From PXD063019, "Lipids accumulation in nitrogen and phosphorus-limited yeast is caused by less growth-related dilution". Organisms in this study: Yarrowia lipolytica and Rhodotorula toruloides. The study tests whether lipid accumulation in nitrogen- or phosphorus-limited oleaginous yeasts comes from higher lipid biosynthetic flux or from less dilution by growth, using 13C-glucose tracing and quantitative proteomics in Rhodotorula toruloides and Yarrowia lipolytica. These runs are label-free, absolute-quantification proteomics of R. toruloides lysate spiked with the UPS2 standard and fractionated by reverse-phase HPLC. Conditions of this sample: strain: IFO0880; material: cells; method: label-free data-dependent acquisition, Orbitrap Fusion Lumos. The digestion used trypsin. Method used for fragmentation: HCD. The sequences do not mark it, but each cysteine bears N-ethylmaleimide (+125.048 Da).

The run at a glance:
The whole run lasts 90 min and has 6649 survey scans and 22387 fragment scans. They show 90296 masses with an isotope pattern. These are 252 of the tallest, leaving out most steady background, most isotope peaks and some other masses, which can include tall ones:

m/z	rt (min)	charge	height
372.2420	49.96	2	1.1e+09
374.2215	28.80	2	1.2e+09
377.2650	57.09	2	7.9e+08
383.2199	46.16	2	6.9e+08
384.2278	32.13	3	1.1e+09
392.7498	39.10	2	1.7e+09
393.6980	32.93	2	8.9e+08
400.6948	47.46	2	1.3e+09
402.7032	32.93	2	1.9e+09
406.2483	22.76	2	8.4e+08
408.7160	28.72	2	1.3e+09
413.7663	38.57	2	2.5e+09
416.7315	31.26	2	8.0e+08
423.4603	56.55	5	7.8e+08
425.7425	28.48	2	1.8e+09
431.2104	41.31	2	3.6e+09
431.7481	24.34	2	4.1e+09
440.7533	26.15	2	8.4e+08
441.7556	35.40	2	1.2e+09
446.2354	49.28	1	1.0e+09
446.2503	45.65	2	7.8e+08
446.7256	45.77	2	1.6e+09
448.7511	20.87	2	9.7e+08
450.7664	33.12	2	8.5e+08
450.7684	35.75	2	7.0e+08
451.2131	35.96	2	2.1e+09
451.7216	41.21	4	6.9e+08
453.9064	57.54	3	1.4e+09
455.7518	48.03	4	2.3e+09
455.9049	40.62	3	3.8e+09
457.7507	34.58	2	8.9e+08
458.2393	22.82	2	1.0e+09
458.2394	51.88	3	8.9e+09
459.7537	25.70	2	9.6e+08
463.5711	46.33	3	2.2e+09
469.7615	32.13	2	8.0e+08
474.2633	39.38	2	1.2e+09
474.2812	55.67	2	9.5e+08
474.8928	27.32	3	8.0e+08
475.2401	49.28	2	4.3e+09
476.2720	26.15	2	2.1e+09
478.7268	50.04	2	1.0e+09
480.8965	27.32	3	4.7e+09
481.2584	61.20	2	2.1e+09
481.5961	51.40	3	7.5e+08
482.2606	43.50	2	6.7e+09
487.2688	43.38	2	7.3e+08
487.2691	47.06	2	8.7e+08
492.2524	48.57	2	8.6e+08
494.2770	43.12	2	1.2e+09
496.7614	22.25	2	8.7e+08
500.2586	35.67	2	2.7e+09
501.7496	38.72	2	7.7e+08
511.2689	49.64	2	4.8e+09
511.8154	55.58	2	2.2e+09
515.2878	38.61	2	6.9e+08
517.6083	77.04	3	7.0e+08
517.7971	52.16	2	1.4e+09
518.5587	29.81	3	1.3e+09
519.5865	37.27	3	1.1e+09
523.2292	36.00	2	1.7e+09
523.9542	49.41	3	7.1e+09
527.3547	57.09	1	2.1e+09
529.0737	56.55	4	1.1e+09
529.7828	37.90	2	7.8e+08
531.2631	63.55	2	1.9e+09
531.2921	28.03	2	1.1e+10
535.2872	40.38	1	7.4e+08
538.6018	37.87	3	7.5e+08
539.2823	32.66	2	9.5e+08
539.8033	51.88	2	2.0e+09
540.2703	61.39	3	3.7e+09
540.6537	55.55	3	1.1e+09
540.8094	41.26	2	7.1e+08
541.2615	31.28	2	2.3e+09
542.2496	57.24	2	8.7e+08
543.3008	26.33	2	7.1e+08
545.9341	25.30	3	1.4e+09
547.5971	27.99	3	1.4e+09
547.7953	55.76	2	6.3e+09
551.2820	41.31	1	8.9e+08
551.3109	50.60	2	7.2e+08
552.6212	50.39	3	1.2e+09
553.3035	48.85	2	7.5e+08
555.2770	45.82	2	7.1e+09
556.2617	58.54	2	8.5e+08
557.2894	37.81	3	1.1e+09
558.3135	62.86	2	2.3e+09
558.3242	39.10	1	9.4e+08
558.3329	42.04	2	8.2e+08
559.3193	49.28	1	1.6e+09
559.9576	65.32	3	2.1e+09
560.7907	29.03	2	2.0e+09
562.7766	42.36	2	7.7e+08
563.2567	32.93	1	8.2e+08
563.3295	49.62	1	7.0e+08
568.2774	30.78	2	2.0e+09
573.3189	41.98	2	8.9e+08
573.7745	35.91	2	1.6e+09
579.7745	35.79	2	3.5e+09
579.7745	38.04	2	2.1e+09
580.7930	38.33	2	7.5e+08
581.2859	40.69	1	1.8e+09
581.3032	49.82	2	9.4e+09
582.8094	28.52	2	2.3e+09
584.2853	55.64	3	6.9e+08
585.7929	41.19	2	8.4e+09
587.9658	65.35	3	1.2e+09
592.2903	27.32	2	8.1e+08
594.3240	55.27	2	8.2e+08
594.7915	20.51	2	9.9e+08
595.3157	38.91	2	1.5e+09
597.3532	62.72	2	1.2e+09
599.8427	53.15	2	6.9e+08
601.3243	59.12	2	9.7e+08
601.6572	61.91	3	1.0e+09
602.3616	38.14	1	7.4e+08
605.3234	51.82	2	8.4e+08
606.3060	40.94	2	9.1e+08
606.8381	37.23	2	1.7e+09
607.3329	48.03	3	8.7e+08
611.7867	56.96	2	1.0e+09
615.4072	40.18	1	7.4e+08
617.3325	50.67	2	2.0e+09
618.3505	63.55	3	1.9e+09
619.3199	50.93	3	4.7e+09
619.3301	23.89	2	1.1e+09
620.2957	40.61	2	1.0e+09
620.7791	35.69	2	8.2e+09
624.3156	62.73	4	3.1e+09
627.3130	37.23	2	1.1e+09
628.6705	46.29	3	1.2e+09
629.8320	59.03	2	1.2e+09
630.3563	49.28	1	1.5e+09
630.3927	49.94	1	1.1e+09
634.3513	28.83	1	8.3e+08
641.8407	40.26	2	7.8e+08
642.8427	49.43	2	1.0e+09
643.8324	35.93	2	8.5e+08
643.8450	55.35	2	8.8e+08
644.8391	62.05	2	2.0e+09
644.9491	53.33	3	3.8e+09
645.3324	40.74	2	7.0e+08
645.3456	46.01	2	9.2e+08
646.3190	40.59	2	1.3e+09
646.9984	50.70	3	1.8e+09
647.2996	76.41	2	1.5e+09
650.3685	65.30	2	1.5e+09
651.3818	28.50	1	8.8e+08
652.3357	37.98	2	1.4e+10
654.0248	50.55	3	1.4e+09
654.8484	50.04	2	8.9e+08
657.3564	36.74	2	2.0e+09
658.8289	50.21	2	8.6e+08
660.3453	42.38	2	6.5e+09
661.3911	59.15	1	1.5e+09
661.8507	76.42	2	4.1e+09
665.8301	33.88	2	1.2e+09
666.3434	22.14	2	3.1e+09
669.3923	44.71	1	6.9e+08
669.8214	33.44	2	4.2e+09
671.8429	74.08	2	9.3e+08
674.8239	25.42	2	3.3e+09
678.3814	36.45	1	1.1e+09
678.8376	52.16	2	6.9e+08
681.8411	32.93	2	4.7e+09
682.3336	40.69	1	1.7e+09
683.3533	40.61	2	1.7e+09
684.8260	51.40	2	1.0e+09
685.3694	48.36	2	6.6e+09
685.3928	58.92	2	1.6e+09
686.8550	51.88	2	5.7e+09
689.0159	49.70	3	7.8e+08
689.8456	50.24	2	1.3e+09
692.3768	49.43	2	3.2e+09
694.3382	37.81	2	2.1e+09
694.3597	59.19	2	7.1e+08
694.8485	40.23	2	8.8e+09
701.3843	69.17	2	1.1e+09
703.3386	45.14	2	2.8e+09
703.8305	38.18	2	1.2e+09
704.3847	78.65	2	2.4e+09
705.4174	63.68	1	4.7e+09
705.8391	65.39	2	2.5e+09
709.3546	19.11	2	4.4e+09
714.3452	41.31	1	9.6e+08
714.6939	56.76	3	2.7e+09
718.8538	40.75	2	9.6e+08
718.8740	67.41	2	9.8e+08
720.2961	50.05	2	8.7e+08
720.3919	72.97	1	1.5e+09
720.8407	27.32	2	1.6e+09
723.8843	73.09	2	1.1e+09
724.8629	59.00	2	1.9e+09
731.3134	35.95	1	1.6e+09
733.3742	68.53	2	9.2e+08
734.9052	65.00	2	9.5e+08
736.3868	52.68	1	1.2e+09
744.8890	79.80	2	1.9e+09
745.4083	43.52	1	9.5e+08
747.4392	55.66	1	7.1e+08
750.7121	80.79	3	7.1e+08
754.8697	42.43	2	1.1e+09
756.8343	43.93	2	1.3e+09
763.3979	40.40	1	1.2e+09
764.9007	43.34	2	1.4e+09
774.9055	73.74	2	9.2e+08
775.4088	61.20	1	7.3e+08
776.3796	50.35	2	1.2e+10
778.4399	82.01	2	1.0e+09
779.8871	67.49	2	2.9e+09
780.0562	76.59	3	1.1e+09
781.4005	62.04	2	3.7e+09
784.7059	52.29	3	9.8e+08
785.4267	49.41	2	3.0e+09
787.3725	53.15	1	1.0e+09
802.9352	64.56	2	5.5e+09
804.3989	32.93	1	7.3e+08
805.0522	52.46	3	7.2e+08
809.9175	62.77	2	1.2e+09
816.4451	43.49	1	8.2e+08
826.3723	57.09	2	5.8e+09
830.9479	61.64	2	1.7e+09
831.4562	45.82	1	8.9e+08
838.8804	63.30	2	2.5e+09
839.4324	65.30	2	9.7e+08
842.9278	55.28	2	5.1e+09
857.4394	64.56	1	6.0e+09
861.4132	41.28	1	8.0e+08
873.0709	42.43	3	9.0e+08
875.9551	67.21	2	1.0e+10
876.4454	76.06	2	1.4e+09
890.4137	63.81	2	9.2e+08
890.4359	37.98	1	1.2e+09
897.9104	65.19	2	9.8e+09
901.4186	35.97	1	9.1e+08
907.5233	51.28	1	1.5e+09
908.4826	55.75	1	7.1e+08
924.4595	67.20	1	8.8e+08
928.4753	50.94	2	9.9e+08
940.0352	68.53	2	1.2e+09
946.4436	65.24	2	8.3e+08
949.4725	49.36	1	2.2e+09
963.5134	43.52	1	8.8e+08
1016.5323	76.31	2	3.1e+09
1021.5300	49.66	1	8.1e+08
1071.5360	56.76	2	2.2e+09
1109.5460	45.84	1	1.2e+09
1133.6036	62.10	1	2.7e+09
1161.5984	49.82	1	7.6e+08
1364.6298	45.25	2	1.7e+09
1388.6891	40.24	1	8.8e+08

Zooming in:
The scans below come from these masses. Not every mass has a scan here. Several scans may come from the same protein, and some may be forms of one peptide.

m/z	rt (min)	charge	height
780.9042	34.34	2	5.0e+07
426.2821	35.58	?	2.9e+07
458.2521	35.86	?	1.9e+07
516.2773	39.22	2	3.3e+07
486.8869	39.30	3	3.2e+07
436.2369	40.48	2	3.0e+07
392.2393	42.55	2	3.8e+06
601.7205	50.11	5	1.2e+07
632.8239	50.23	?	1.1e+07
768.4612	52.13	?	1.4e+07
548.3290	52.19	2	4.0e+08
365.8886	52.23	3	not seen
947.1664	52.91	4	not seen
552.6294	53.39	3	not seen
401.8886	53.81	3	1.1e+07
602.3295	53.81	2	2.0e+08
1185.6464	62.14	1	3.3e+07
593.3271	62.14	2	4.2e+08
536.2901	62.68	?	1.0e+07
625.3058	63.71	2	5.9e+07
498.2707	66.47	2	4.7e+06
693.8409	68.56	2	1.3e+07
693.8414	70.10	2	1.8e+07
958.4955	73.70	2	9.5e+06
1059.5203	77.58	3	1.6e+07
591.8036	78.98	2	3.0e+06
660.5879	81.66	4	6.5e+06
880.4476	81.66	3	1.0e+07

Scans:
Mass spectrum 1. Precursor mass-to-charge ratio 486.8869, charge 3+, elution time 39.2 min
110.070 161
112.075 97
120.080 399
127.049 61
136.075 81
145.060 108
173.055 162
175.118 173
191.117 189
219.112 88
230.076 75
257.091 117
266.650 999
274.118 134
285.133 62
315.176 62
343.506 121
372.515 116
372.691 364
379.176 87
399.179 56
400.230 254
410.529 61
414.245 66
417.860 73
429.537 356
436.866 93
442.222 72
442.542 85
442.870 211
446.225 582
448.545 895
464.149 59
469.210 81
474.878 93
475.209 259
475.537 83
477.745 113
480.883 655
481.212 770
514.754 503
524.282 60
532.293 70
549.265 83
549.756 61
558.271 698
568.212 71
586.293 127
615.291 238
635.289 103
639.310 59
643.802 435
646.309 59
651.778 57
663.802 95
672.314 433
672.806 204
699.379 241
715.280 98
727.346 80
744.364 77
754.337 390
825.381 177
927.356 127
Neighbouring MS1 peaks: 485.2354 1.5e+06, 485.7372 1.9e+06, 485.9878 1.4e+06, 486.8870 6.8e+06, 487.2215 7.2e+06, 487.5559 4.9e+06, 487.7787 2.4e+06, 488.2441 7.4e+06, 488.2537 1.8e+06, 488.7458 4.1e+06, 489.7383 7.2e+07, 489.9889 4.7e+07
Assignment: not identified

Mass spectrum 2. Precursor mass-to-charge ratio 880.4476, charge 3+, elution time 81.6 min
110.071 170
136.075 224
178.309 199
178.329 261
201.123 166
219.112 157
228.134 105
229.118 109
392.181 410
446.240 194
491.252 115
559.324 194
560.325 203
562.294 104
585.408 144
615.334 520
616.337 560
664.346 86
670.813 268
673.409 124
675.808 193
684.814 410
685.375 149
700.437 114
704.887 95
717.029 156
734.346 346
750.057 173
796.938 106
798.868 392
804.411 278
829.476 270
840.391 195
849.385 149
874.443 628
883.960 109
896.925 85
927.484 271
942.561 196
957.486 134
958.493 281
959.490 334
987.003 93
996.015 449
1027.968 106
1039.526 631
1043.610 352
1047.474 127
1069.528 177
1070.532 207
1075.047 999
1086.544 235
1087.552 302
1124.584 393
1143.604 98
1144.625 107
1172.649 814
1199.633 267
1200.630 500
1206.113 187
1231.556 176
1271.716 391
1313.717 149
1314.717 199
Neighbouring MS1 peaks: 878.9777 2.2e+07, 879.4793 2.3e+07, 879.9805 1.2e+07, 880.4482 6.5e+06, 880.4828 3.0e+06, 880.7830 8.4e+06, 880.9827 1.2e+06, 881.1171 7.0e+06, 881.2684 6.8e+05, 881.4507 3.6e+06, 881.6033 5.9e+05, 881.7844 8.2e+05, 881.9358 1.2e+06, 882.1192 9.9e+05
Assignment: DLYVASHSSSPSHVETLEDLLLAR, probability 99%
Peak assignments:
585.408,y(5)+
700.437,y(6)+
829.476,y(7)+
942.561,y(8)+
1043.610,y(9)+
1172.649,y(10)+
1271.716,y(11)+
704.887,y(12)++
796.938,y(14)++
883.960,y(16)++
927.484,y(17)++
996.015,y(18)++
1039.526,y(19)++
1075.047,y(20)++
1124.584,y(21)++
750.057,y(21)+++
1206.113,y(22)++
804.411,y(22)+++
229.118,b(2)+
392.181,b(3)+
491.252,b(4)+
562.294,b(5)+
1047.474,b(10)+
1231.556,b(12)+
684.814,b(13)++
734.346,b(14)++
798.868,b(15)++
849.385,b(16)++
1027.968,b(19)++
987.003,y(18)-H2O++
675.808,b(13)-H2O++
840.391,b(16)-H2O++
896.925,b(17)-H2O++
201.123,a(2)+
874.443,precursor-H2O+++
110.071,imm H
136.075,imm Y

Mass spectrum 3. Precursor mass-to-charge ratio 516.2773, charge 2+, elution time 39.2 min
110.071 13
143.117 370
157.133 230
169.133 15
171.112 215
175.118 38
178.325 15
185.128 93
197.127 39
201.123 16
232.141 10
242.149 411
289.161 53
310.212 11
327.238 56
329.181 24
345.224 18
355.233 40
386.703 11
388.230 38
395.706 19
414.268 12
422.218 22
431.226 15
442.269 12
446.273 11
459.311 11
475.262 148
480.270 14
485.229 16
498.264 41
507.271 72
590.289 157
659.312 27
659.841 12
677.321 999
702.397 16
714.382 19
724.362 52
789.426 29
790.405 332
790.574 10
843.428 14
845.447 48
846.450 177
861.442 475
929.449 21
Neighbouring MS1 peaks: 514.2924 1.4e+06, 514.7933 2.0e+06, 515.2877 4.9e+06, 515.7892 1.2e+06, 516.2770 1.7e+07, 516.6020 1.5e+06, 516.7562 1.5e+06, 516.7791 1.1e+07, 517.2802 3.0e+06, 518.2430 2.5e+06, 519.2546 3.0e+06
Assignment: GIAISDSVGGR, probability 99%
Peak assignments:
175.118,y(1)+
232.141,y(2)+
289.161,y(3)+
388.230,y(4)+
475.262,y(5)+
590.289,y(6)+
677.321,y(7)+
790.405,y(8)+
395.706,y(8)++
861.442,y(9)+
431.226,y(9)++
171.112,b(2)+
242.149,b(3)+
355.233,b(4)+
442.269,b(5)+
659.312,y(7)-H2O+
386.703,y(8)-H2O++
843.428,y(9)-H2O+
422.218,y(9)-H2O++
143.117,a(2)+
327.238,a(4)+
414.268,a(5)+
507.271,precursor-H2O++
157.133,internal IA-CO
185.128,internal IA
201.123,internal IS

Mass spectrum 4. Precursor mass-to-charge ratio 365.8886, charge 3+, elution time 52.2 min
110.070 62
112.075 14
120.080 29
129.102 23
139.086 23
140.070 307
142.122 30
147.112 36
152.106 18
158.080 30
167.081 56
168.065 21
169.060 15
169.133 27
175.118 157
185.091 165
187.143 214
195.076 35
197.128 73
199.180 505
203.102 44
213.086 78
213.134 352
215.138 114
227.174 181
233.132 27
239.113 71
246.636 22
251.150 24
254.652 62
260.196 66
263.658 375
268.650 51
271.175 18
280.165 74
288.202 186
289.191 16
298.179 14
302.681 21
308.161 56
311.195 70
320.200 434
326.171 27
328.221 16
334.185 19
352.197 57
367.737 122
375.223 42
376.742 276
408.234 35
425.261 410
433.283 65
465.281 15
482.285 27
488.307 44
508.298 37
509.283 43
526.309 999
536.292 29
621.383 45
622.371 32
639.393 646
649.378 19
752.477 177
Assignment: ETLLLTHLR, probability 99%
Peak assignments:
175.118,y(1)+
288.202,y(2)+
425.261,y(3)+
213.134,y(3)++
526.309,y(4)+
263.658,y(4)++
639.393,y(5)+
320.200,y(5)++
752.477,y(6)+
376.742,y(6)++
433.283,y(7)++
289.191,y(7)+++
271.175,y(2)-NH3+
408.234,y(3)-NH3+
508.298,y(4)-H2O+
509.283,y(4)-NH3+
254.652,y(4)-H2O++
621.383,y(5)-H2O+
622.371,y(5)-NH3+
311.195,y(5)-H2O++
367.737,y(6)-H2O++
213.086,b(2)-H2O+
326.171,b(3)-H2O+
203.102,a(2)+
187.143,internal TL-CO
197.128,internal TL-H2O
199.180,internal LL-CO
215.138,internal TL
227.174,internal LL
239.113,internal TH
251.150,internal HL
328.221,internal TLL
334.185,internal LTH-H2O
352.197,internal LTH
465.281,internal LLTH
110.070,imm H

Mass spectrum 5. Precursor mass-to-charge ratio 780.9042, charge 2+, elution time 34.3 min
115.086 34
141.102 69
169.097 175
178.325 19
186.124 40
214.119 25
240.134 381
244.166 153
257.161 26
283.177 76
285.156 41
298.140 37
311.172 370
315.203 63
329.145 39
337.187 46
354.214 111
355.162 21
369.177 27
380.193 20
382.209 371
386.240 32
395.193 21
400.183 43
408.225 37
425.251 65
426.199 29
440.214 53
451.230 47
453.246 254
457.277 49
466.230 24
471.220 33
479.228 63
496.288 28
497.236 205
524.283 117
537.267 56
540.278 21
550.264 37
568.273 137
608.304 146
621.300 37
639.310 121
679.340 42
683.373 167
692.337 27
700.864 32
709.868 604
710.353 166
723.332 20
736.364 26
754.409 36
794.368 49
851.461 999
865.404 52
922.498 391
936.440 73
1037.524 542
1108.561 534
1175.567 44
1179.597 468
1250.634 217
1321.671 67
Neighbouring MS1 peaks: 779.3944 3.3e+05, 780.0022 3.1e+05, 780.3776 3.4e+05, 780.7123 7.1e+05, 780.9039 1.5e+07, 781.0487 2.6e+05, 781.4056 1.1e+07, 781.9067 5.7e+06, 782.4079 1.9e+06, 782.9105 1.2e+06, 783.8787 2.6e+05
Assignment: AAPAAAADAPAPEAAAPK, probability 99%
Peak assignments:
244.166,y(2)+
315.203,y(3)+
386.240,y(4)+
457.277,y(5)+
683.373,y(7)+
754.409,y(8)+
851.461,y(9)+
922.498,y(10)+
1037.524,y(11)+
1108.561,y(12)+
1179.597,y(13)+
1250.634,y(14)+
1321.671,y(15)+
709.868,y(16)++
240.134,b(3)+
311.172,b(4)+
382.209,b(5)+
453.246,b(6)+
524.283,b(7)+
639.310,b(8)+
710.353,b(9)+
1175.567,b(14)+
700.864,y(16)-H2O++
621.300,b(8)-H2O+
692.337,b(9)-H2O+
115.086,a(2)+
283.177,a(4)+
354.214,a(5)+
425.251,a(6)+
496.288,a(7)+
141.102,internal AP-CO
169.097,internal AP
214.119,internal AAA
285.156,internal AAAA
298.140,internal APE
329.145,internal AAAD
337.187,internal APAP
355.162,internal ADAP
369.177,internal APEA
395.193,internal PAPE
440.214,internal PEAAA
466.230,internal PAPEA
497.236,internal PAAAAD
537.267,internal PAPEAA

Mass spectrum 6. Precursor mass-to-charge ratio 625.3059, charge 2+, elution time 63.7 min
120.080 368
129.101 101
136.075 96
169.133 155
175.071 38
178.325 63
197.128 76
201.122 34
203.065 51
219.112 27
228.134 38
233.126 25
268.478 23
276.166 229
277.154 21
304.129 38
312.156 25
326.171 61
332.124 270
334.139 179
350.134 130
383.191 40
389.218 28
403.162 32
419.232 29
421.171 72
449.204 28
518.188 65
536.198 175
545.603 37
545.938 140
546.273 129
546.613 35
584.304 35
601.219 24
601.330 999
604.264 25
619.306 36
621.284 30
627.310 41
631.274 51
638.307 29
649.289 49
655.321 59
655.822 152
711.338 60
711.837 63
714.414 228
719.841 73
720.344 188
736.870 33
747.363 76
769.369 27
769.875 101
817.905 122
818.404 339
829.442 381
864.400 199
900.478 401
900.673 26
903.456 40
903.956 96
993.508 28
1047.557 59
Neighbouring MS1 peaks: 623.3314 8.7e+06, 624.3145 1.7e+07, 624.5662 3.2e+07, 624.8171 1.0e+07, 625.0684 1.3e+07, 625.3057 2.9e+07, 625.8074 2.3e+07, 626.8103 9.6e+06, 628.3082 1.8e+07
Assignment: DSFADIPIDTR, probability 99%
Peak assignments:
276.166,y(2)+
601.330,y(5)+
714.414,y(6)+
829.442,y(7)+
900.478,y(8)+
203.065,b(2)+
350.134,b(3)+
421.171,b(4)+
536.198,b(5)+
584.304,y(5)-NH3+
332.124,b(3)-H2O+
403.162,b(4)-H2O+
518.188,b(5)-H2O+
631.274,b(6)-H2O+
175.071,a(2)+
219.112,internal FA
326.171,internal DIP
334.139,internal FAD
120.080,imm F

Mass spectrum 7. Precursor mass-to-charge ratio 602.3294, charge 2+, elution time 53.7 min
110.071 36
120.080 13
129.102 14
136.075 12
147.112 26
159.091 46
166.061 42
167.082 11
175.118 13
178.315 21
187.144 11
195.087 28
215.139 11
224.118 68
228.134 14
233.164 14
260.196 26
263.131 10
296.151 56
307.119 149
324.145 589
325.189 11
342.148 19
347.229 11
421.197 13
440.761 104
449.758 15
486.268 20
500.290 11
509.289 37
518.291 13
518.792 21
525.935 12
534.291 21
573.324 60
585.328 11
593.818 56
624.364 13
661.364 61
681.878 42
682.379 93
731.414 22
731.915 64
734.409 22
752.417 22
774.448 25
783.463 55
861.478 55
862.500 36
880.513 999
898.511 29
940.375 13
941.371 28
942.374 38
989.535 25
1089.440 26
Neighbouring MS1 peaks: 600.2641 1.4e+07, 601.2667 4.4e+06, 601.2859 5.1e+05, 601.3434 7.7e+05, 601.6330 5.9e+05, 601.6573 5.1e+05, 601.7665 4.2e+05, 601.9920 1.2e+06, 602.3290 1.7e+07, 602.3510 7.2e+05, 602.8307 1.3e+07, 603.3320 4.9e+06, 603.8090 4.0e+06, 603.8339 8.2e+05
Assignment: WHPPLPESLK, probability 99%
Peak assignments:
147.112,y(1)+
260.196,y(2)+
347.229,y(3)+
573.324,y(5)+
783.463,y(7)+
880.513,y(8)+
440.761,y(8)++
509.289,y(9)++
324.145,b(2)+
421.197,b(3)+
129.102,y(1)-H2O+
862.500,y(8)-H2O+
500.290,y(9)-H2O++
296.151,a(2)+
593.818,precursor-NH3++
534.291,internal PPLPE
110.071,imm H
159.091,imm W

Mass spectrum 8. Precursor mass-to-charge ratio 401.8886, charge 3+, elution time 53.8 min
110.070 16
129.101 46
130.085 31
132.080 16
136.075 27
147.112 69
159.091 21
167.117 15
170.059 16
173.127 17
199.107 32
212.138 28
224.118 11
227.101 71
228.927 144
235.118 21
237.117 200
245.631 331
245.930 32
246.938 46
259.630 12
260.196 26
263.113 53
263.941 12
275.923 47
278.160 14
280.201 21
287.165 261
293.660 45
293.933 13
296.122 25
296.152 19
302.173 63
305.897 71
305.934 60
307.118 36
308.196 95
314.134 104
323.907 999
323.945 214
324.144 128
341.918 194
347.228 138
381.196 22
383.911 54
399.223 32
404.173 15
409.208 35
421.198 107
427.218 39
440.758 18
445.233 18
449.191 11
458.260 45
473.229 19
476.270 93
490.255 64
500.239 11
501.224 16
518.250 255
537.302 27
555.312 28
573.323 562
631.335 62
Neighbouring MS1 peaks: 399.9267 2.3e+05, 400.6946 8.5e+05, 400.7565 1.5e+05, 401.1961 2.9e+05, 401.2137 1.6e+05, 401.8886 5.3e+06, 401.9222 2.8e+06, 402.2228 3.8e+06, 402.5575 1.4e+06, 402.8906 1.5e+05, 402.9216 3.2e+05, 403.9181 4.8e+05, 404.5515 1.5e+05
Same neutral mass as scan 7, at another charge and at about the same time. Recurring here: scan 7's b(2)+, b(3)+, y(1)+, y(2)+, y(3)+, y(5)+ and y(8)++.
Assignment: WHPPLPESLK, probability 99%
Peak assignments:
147.112,y(1)+
260.196,y(2)+
347.228,y(3)+
476.270,y(4)+
573.323,y(5)+
287.165,y(5)++
440.758,y(8)++
324.144,b(2)+
421.198,b(3)+
518.250,b(4)+
259.630,b(4)++
631.335,b(5)+
129.101,y(1)-H2O+
130.085,y(1)-NH3+
458.260,y(4)-H2O+
555.312,y(5)-H2O+
278.160,y(5)-H2O++
500.239,b(4)-H2O+
296.152,a(2)+
490.255,a(4)+
296.122,internal PES-H2O
308.196,internal PPL
314.134,internal PES
427.218,internal LPES
110.070,imm H
159.091,imm W

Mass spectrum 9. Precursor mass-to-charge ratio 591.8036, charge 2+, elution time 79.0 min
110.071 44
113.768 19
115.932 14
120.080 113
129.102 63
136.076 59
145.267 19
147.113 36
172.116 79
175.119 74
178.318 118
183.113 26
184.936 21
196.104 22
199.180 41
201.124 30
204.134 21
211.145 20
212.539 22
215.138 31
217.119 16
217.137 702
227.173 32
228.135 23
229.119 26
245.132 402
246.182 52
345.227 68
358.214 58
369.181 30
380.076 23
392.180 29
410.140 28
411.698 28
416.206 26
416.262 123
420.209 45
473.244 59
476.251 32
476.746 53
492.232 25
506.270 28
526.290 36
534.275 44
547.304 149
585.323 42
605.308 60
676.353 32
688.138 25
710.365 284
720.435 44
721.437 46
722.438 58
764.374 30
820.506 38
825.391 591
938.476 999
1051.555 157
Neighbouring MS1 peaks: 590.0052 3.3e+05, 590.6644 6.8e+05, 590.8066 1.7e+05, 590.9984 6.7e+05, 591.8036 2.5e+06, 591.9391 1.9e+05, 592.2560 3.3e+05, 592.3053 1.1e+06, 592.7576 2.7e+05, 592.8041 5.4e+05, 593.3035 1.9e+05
Assignment: MLLDYMAGLR, probability 99%
Peak assignments:
175.119,y(1)+
345.227,y(3)+
416.262,y(4)+
547.304,y(5)+
710.365,y(6)+
825.391,y(7)+
938.476,y(8)+
1051.555,y(9)+
526.290,y(9)++
245.132,b(2)+
358.214,b(3)+
473.244,b(4)+
217.137,a(2)+
199.180,internal LL-CO
201.124,internal LD-CO
227.173,internal LL
229.119,internal LD
392.180,internal LDY
410.140,internal DYM
136.076,imm Y

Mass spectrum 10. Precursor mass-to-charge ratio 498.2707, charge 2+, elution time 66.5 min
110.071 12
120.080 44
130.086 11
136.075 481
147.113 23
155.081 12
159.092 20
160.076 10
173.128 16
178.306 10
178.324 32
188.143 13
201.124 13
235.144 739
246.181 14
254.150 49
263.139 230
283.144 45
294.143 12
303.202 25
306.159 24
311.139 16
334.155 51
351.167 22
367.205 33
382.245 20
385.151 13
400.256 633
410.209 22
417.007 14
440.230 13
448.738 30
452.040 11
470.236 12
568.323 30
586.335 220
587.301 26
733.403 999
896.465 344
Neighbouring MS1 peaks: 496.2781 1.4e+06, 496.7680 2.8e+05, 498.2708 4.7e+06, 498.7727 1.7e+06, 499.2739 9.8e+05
Assignment: VYFWPGVK, probability 99%
Peak assignments:
147.113,y(1)+
246.181,y(2)+
303.202,y(3)+
400.256,y(4)+
586.335,y(5)+
733.403,y(6)+
367.205,y(6)++
896.465,y(7)+
448.738,y(7)++
263.139,b(2)+
410.209,b(3)+
130.086,y(1)-NH3+
382.245,y(4)-H2O+
235.144,a(2)+
155.081,internal PG
254.150,internal PGV
283.144,internal YF-CO
306.159,internal FW-CO
311.139,internal YF
334.155,internal FW
440.230,internal WPGV
120.080,imm F
136.075,imm Y
159.092,imm W

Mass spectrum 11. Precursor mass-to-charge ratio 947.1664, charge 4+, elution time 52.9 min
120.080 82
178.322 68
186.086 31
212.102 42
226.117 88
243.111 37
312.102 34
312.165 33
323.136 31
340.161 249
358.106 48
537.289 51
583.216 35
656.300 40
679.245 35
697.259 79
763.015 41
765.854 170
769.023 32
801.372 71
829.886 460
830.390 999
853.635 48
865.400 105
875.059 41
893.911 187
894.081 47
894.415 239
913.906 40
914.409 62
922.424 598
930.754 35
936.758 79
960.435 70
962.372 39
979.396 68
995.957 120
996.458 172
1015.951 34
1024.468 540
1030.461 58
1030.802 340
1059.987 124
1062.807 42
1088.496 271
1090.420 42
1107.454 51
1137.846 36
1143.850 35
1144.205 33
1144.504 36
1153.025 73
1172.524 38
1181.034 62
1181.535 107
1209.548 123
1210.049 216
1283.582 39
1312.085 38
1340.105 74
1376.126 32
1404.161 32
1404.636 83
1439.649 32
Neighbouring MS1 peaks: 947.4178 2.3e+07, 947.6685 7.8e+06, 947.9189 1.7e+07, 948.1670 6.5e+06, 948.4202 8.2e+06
Assignment: no peptide assigned

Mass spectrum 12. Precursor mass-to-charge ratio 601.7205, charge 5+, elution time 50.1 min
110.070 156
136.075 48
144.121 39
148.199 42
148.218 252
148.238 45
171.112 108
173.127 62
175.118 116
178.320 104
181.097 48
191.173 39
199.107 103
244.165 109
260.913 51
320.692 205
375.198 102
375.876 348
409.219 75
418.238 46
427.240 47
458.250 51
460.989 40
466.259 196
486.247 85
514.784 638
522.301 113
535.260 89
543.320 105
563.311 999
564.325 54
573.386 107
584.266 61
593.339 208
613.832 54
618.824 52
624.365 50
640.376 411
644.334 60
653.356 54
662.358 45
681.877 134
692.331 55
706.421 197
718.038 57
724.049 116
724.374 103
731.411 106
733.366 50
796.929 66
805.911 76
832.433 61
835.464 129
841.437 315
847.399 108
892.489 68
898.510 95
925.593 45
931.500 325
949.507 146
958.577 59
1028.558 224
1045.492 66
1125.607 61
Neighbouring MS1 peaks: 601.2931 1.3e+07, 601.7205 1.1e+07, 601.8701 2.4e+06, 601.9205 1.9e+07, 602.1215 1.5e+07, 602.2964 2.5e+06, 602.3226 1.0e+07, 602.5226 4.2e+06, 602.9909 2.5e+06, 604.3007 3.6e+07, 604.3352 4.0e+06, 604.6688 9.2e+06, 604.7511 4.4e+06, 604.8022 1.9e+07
Assignment: SLAHLALEGGPTPAHSAAPTPPPGHPPSALR, probability 99%
Peak assignments:
175.118,y(1)+
543.320,y(5)+
640.376,y(6)+
320.692,y(6)++
931.500,y(9)+
466.259,y(9)++
1028.558,y(10)+
514.784,y(10)++
1125.607,y(11)+
563.311,y(11)++
375.876,y(11)+++
613.832,y(12)++
662.358,y(13)++
724.049,y(23)+++
409.219,b(4)+
522.301,b(5)+
593.339,b(6)+
706.421,b(7)+
835.464,b(8)+
418.238,b(8)++
892.489,b(9)+
949.507,b(10)+
805.911,b(17)++
841.437,b(18)++
724.374,b(23)+++
653.356,y(13)-H2O++
832.433,b(18)-H2O++
173.127,a(2)+
244.165,a(3)+
171.112,internal PT-CO
181.097,internal PT-H2O
199.107,internal PT
486.247,internal PPPGH
535.260,internal PAHSAA
110.070,imm H

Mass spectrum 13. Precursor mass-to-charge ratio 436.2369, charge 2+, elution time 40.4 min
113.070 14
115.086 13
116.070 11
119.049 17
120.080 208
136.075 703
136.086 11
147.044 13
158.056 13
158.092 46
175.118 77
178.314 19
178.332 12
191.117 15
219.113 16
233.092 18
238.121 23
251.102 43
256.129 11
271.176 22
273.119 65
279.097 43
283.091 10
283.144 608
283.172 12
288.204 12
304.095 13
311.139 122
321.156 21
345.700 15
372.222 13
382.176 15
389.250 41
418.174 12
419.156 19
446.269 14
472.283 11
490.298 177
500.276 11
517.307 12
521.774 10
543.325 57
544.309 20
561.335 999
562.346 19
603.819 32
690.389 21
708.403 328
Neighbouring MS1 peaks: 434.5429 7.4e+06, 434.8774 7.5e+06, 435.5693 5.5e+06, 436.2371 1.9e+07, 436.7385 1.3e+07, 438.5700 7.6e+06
Assignment: YFATTLR, probability 99%
Peak assignments:
175.118,y(1)+
288.204,y(2)+
389.250,y(3)+
490.298,y(4)+
561.335,y(5)+
708.403,y(6)+
311.139,b(2)+
382.176,b(3)+
158.092,y(1)-NH3+
271.176,y(2)-NH3+
372.222,y(3)-NH3+
472.283,y(4)-H2O+
543.325,y(5)-H2O+
544.309,y(5)-NH3+
690.389,y(6)-H2O+
345.700,y(6)-H2O++
283.144,a(2)+
191.117,internal FA-CO
219.113,internal FA
120.080,imm F
136.075,imm Y

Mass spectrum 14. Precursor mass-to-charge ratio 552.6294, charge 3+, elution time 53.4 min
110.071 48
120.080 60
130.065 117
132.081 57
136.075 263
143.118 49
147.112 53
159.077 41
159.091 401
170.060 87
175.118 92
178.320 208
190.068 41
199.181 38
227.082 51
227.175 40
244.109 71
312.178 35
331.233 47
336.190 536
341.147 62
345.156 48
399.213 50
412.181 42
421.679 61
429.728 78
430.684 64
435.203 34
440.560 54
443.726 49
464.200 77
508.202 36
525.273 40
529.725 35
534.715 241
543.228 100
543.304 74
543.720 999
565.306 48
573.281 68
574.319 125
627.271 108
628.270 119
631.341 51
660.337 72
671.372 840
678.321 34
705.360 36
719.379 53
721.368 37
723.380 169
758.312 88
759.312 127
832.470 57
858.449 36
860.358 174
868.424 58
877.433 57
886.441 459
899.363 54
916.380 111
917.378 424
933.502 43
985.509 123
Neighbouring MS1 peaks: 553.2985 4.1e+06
Assignment: QSHVLTGYVPGADALK, probability 90%
Peak assignments:
147.112,y(1)+
331.233,y(3)+
574.319,y(6)+
671.372,y(7)+
336.190,y(7)++
933.502,y(9)+
565.306,b(5)+
723.380,b(7)+
886.441,b(8)+
443.726,b(8)++
985.509,b(9)+
435.203,b(4)-NH3+
705.360,b(7)-H2O+
868.424,b(8)-H2O+
858.449,a(8)+
341.147,internal PGAD
412.181,internal PGADA
110.071,imm H
136.075,imm Y

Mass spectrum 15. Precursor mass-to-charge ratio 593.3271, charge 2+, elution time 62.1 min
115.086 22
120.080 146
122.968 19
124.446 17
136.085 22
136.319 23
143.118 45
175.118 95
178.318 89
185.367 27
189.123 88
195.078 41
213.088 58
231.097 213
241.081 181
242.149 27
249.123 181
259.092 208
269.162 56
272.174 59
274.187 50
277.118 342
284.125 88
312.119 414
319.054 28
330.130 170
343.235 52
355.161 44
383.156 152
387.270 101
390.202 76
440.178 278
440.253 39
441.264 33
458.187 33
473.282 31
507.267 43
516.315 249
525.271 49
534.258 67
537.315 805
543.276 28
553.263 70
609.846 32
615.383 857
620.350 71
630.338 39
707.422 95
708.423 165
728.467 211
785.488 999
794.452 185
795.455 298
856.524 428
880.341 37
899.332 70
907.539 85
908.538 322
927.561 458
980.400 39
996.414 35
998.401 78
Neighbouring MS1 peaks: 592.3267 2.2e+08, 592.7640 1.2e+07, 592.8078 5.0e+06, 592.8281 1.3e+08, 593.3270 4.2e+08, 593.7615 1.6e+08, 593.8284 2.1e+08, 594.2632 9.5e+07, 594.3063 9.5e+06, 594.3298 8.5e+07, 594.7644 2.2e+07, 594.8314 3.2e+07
Assignment: EEAAGIVELVR, probability 99%
Peak assignments:
175.118,y(1)+
274.187,y(2)+
387.270,y(3)+
516.315,y(4)+
615.383,y(5)+
728.467,y(6)+
785.488,y(7)+
856.524,y(8)+
927.561,y(9)+
259.092,b(2)+
330.130,b(3)+
458.187,b(5)+
241.081,b(2)-H2O+
312.119,b(3)-H2O+
383.156,b(4)-H2O+
440.178,b(5)-H2O+
553.263,b(6)-H2O+
231.097,a(2)+
242.149,internal AGI

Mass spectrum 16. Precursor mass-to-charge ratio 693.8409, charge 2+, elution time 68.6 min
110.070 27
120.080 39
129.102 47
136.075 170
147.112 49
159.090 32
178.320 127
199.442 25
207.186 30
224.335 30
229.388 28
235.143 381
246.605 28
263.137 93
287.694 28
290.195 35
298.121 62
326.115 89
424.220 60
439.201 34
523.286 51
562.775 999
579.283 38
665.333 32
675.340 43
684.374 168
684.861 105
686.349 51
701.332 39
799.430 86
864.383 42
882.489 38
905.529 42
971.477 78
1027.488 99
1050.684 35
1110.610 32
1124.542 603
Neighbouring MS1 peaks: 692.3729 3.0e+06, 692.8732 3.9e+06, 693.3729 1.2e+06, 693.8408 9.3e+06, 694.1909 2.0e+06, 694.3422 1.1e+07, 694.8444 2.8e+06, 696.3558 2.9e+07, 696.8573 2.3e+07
Assignment: YVPCLYVYNK, probability 99%
Peak assignments:
147.112,y(1)+
424.220,y(3)+
523.286,y(4)+
686.349,y(5)+
799.430,y(6)+
1027.488,y(7)+
1124.542,y(8)+
562.775,y(8)++
263.137,b(2)+
701.332,b(5)+
864.383,b(6)+
129.102,y(1)-H2O+
235.143,a(2)+
298.121,internal PC-CO
326.115,internal PC
439.201,internal PCL
136.075,imm Y

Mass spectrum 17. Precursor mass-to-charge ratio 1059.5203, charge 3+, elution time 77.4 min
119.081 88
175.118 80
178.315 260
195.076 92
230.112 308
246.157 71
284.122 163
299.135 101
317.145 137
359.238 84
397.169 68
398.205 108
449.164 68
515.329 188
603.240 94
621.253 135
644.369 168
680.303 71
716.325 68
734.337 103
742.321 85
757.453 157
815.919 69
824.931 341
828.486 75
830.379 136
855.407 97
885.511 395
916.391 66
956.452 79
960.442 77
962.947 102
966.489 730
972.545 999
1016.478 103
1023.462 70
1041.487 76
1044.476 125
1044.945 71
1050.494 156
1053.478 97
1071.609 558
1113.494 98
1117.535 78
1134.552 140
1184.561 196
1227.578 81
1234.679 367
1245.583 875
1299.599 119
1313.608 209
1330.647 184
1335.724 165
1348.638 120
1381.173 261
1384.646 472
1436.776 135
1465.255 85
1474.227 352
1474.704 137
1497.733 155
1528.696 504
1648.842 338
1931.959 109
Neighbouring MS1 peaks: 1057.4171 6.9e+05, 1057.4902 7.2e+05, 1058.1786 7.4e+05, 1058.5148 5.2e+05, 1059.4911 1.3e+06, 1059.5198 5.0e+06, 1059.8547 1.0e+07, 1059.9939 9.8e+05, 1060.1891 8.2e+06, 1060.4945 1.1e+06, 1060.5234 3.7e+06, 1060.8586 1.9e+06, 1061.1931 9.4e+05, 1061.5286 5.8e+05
Assignment: TQSVTGTFSHAQPGEPDTTYVSGALEGVLAR, probability 99%
Peak assignments:
175.118,y(1)+
246.157,y(2)+
359.238,y(3)+
515.329,y(5)+
644.369,y(6)+
757.453,y(7)+
828.486,y(8)+
885.511,y(9)+
972.545,y(10)+
1071.609,y(11)+
1234.679,y(12)+
1335.724,y(13)+
1436.776,y(14)+
1648.842,y(16)+
824.931,y(16)++
1931.959,y(19)+
966.489,y(19)++
1134.552,y(22)++
1330.647,y(26)++
1381.173,y(27)++
1474.227,y(29)++
230.112,b(2)+
317.145,b(3)+
1117.535,b(11)+
1245.583,b(12)+
1528.696,b(15)+
1053.478,b(20)++
815.919,y(16)-H2O++
299.135,b(3)-H2O+
398.205,b(4)-H2O+
1227.578,b(12)-H2O+
962.947,b(19)-H2O++
1044.476,b(20)-H2O++
1044.945,b(20)-NH3++
284.122,internal PGE

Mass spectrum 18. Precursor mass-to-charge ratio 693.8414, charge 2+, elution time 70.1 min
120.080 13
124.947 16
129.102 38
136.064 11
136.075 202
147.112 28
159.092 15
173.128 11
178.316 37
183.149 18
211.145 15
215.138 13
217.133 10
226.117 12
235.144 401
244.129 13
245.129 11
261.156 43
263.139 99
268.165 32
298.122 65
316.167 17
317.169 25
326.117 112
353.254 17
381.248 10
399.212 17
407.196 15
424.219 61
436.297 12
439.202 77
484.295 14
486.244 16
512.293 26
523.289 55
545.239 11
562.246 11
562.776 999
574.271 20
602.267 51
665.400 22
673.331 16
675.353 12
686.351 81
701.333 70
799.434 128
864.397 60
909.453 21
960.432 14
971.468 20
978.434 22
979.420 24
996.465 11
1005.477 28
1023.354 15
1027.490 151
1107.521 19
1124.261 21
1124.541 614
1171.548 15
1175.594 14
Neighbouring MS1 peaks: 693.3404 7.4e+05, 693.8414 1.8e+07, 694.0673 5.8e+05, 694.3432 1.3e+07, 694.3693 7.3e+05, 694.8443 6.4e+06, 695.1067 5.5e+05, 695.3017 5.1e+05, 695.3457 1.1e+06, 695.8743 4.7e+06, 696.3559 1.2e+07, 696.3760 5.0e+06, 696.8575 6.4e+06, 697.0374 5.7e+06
Same precursor as scan 16, but 2 min later. Recurring here: that scan's y(1)+, y(3)+, y(4)+, y(5)+, y(6)+, y(7)+, y(8)+ and y(8)++.
Assignment: YVPCLYVYNK, probability 99%
Peak assignments:
147.112,y(1)+
261.156,y(2)+
424.219,y(3)+
523.289,y(4)+
686.351,y(5)+
799.434,y(6)+
1027.490,y(7)+
1124.541,y(8)+
562.776,y(8)++
263.139,b(2)+
701.333,b(5)+
864.397,b(6)+
129.102,y(1)-H2O+
244.129,y(2)-NH3+
407.196,y(3)-NH3+
1107.521,y(8)-NH3+
245.129,b(2)-H2O+
235.144,a(2)+
298.122,internal PC-CO
326.117,internal PC
439.202,internal PCL
602.267,internal PCLY
136.075,imm Y

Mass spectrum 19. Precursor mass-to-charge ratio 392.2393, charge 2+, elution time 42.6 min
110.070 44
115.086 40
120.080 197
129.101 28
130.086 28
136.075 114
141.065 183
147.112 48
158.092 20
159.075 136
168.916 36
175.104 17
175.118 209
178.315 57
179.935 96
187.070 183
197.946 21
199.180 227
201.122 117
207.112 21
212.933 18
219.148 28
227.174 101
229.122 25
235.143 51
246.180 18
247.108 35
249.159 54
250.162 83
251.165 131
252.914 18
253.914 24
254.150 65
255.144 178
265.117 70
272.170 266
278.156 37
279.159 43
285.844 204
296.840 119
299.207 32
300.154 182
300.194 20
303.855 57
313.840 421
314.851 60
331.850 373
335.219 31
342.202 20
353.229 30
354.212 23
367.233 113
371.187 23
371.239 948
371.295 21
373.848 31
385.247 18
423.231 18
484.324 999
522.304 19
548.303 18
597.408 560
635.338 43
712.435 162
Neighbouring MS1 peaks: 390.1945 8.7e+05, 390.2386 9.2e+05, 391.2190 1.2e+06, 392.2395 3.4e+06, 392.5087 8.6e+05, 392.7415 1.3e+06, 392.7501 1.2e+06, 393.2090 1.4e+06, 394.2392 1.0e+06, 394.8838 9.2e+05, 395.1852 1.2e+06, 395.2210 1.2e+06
Assignment: ADLIVPR, probability 80% / ADLLVPR, probability 20%
Mass alone cannot separate the I and L versions.
Peak assignments for the first candidate:
175.118,y(1)+
272.170,y(2)+
371.239,y(3)+
484.324,y(4)+
597.408,y(5)+
299.207,y(5)++
712.435,y(6)+
187.070,b(2)+
300.154,b(3)+
158.092,y(1)-NH3+
255.144,y(2)-NH3+
353.229,y(3)-H2O+
354.212,y(3)-NH3+
159.075,a(2)+
199.180,internal LI-CO
227.174,internal LI
342.202,internal DLI

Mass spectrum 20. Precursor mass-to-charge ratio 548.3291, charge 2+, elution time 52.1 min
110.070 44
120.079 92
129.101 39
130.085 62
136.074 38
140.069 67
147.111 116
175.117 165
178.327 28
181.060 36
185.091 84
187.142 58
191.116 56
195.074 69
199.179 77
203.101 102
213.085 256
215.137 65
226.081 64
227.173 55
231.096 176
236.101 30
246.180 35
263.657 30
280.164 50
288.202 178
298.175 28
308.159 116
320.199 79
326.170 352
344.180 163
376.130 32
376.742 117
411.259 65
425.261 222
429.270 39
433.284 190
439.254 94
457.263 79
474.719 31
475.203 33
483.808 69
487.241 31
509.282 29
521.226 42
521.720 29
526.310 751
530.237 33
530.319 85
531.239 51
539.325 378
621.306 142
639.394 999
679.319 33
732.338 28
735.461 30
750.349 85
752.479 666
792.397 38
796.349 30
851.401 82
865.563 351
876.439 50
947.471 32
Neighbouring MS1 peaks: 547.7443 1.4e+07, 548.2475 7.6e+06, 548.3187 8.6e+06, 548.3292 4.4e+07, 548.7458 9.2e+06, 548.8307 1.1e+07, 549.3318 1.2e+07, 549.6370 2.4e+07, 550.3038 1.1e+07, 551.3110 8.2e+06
Same neutral mass as scan 4, in a different charge state and at about the same time. Recurring here: scan 4's y(3)+, y(4)+, y(4)++, y(5)+, y(5)++, y(6)+, y(6)++ and y(7)++.
Assignment: ETLLLTHLR, probability 99%
Peak assignments:
175.117,y(1)+
288.202,y(2)+
425.261,y(3)+
526.310,y(4)+
263.657,y(4)++
639.394,y(5)+
320.199,y(5)++
752.479,y(6)+
376.742,y(6)++
865.563,y(7)+
433.284,y(7)++
483.808,y(8)++
231.096,b(2)+
344.180,b(3)+
457.263,b(4)+
509.282,y(4)-NH3+
735.461,y(6)-NH3+
213.085,b(2)-H2O+
326.170,b(3)-H2O+
439.254,b(4)-H2O+
203.101,a(2)+
429.270,a(4)+
539.325,precursor-H2O++
187.142,internal TL-CO
199.179,internal LL-CO
215.137,internal TL
227.173,internal LL
110.070,imm H

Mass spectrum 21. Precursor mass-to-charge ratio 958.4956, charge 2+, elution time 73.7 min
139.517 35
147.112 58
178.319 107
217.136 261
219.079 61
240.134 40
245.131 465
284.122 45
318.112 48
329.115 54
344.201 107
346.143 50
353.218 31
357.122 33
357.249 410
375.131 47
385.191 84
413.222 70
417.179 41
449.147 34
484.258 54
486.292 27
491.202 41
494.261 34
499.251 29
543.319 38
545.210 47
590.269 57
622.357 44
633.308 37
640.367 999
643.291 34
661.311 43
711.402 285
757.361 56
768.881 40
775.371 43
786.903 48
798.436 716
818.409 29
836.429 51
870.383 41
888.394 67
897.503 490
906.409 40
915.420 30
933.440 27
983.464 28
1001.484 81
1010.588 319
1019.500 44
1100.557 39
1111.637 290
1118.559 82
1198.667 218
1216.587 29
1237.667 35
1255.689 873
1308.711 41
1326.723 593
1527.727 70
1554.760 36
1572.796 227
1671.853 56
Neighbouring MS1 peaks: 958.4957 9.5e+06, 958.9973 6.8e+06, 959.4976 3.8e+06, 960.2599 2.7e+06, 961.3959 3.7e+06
Assignment: M[Oxidation]LVCAGSTLVSAPGEPLK selected as M+2, probability 99%
Peak assignments:
147.112,y(1)+
357.249,y(3)+
486.292,y(4)+
640.367,y(6)+
711.402,y(7)+
798.436,y(8)+
897.503,y(9)+
1010.588,y(10)+
1111.637,y(11)+
1198.667,y(12)+
1255.689,y(13)+
1326.723,y(14)+
622.357,y(6)-H2O+
1237.667,y(13)-H2O+
1308.711,y(14)-H2O+
284.122,internal PGE
357.122,internal CAG
494.261,internal PGEPL

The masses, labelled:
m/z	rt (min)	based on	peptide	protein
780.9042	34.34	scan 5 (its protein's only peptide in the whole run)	AAPAAAADAPAPEAAAPK	RHTO0S05e02256g1_1 (A0A061AY90) (rests on one peptide)
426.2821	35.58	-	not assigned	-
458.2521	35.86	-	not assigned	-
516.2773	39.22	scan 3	GIAISDSVGGR	RHTO0S13e03862g1_1 (A0A061BGC0)
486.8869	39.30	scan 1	not assigned	-
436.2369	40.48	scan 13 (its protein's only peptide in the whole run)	YFATTLR	Putative N6-adenine methyltransferase-domain containing protein (A0A0K3CMB5) (rests on one peptide)
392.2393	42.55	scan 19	ADLIVPR (I or L uncertain)	pyridoxal kinase (A0A0K3CED8)
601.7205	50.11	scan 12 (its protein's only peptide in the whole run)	SLAHLALEGGPTPAHSAAPTPPPGHPPSALR	WD-repeat protein mip1 (A0A0K3CDQ7) (rests on one peptide)
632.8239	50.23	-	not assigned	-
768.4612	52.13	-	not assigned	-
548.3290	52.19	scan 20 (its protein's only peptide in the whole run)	ETLLLTHLR	RNA helicase (A0A0K3CCH8) (rests on one peptide)
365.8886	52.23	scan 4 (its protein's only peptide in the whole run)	ETLLLTHLR	RNA helicase (A0A0K3CCH8) (rests on one peptide)
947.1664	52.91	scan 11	not assigned	-
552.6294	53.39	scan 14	QSHVLTGYVPGADALK	pyridoxal kinase (A0A0K3CED8)
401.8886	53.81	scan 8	WHPPLPESLK	Mitochondrial ribosomal subunit protein-domain containing protein (A0A0K3CLH9)
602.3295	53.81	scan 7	WHPPLPESLK	Mitochondrial ribosomal subunit protein-domain containing protein (A0A0K3CLH9)
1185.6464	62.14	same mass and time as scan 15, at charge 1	EEAAGIVELVR	Small ribosomal subunit protein mS29 (A0A2T0A3E7)
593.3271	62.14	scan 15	EEAAGIVELVR	Small ribosomal subunit protein mS29 (A0A2T0A3E7)
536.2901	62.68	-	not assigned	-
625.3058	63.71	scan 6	DSFADIPIDTR	Mitochondrial ribosomal subunit protein-domain containing protein (A0A0K3CLH9)
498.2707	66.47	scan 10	VYFWPGVK	RHTO0S13e03862g1_1 (A0A061BGC0)
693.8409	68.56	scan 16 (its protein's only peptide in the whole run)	YVPCLYVYNK	Developmentally regulated GTP-binding protein 2 (A0A511KNW3) (rests on one peptide)
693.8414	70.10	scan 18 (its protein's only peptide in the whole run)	YVPCLYVYNK	Developmentally regulated GTP-binding protein 2 (A0A511KNW3) (rests on one peptide)
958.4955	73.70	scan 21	M[Oxidation]LVCAGSTLVSAPGEPLK selected as M+2	pyridoxal kinase (A0A0K3CED8)
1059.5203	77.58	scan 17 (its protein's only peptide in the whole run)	TQSVTGTFSHAQPGEPDTTYVSGALEGVLAR	Calcium-transporting ATPase (A0A0K3C9U8) (rests on one peptide)
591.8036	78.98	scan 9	MLLDYMAGLR	Small ribosomal subunit protein mS29 (A0A2T0A3E7)
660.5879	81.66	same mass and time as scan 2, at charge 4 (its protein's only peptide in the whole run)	DLYVASHSSSPSHVETLEDLLLAR	mitochondrial intermediate peptidase (A0A2S9ZZK0) (rests on one peptide)
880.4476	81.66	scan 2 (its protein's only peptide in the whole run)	DLYVASHSSSPSHVETLEDLLLAR	mitochondrial intermediate peptidase (A0A2S9ZZK0) (rests on one peptide)

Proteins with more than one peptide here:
- Scans 3 and 10: 2 peptides of RHTO0S13e03862g1_1 (RHTO0S_13e03862g, A0A061BGC0). These scans cover residues 54-64 and 269-276 of its 368 residues.
- Scans 6, 7 and 8: 2 peptides of Mitochondrial ribosomal subunit protein-domain containing protein (FGENESH: predicted gene_7.317, A0A0K3CLH9). These scans cover residues 147-156 and 210-220 of its 268 residues.
- Scans 9 and 15: 2 peptides of Small ribosomal subunit protein mS29 (AAT19DRAFT_16410, A0A2T0A3E7). These scans cover residues 315-324 and 397-407 of its 445 residues.
- Scans 14, 19 and 21: 3 peptides of pyridoxal kinase (FGENESH: predicted gene_6.61, A0A0K3CED8). These scans cover residues 82-97, 216-233 and 309-315 of its 418 residues.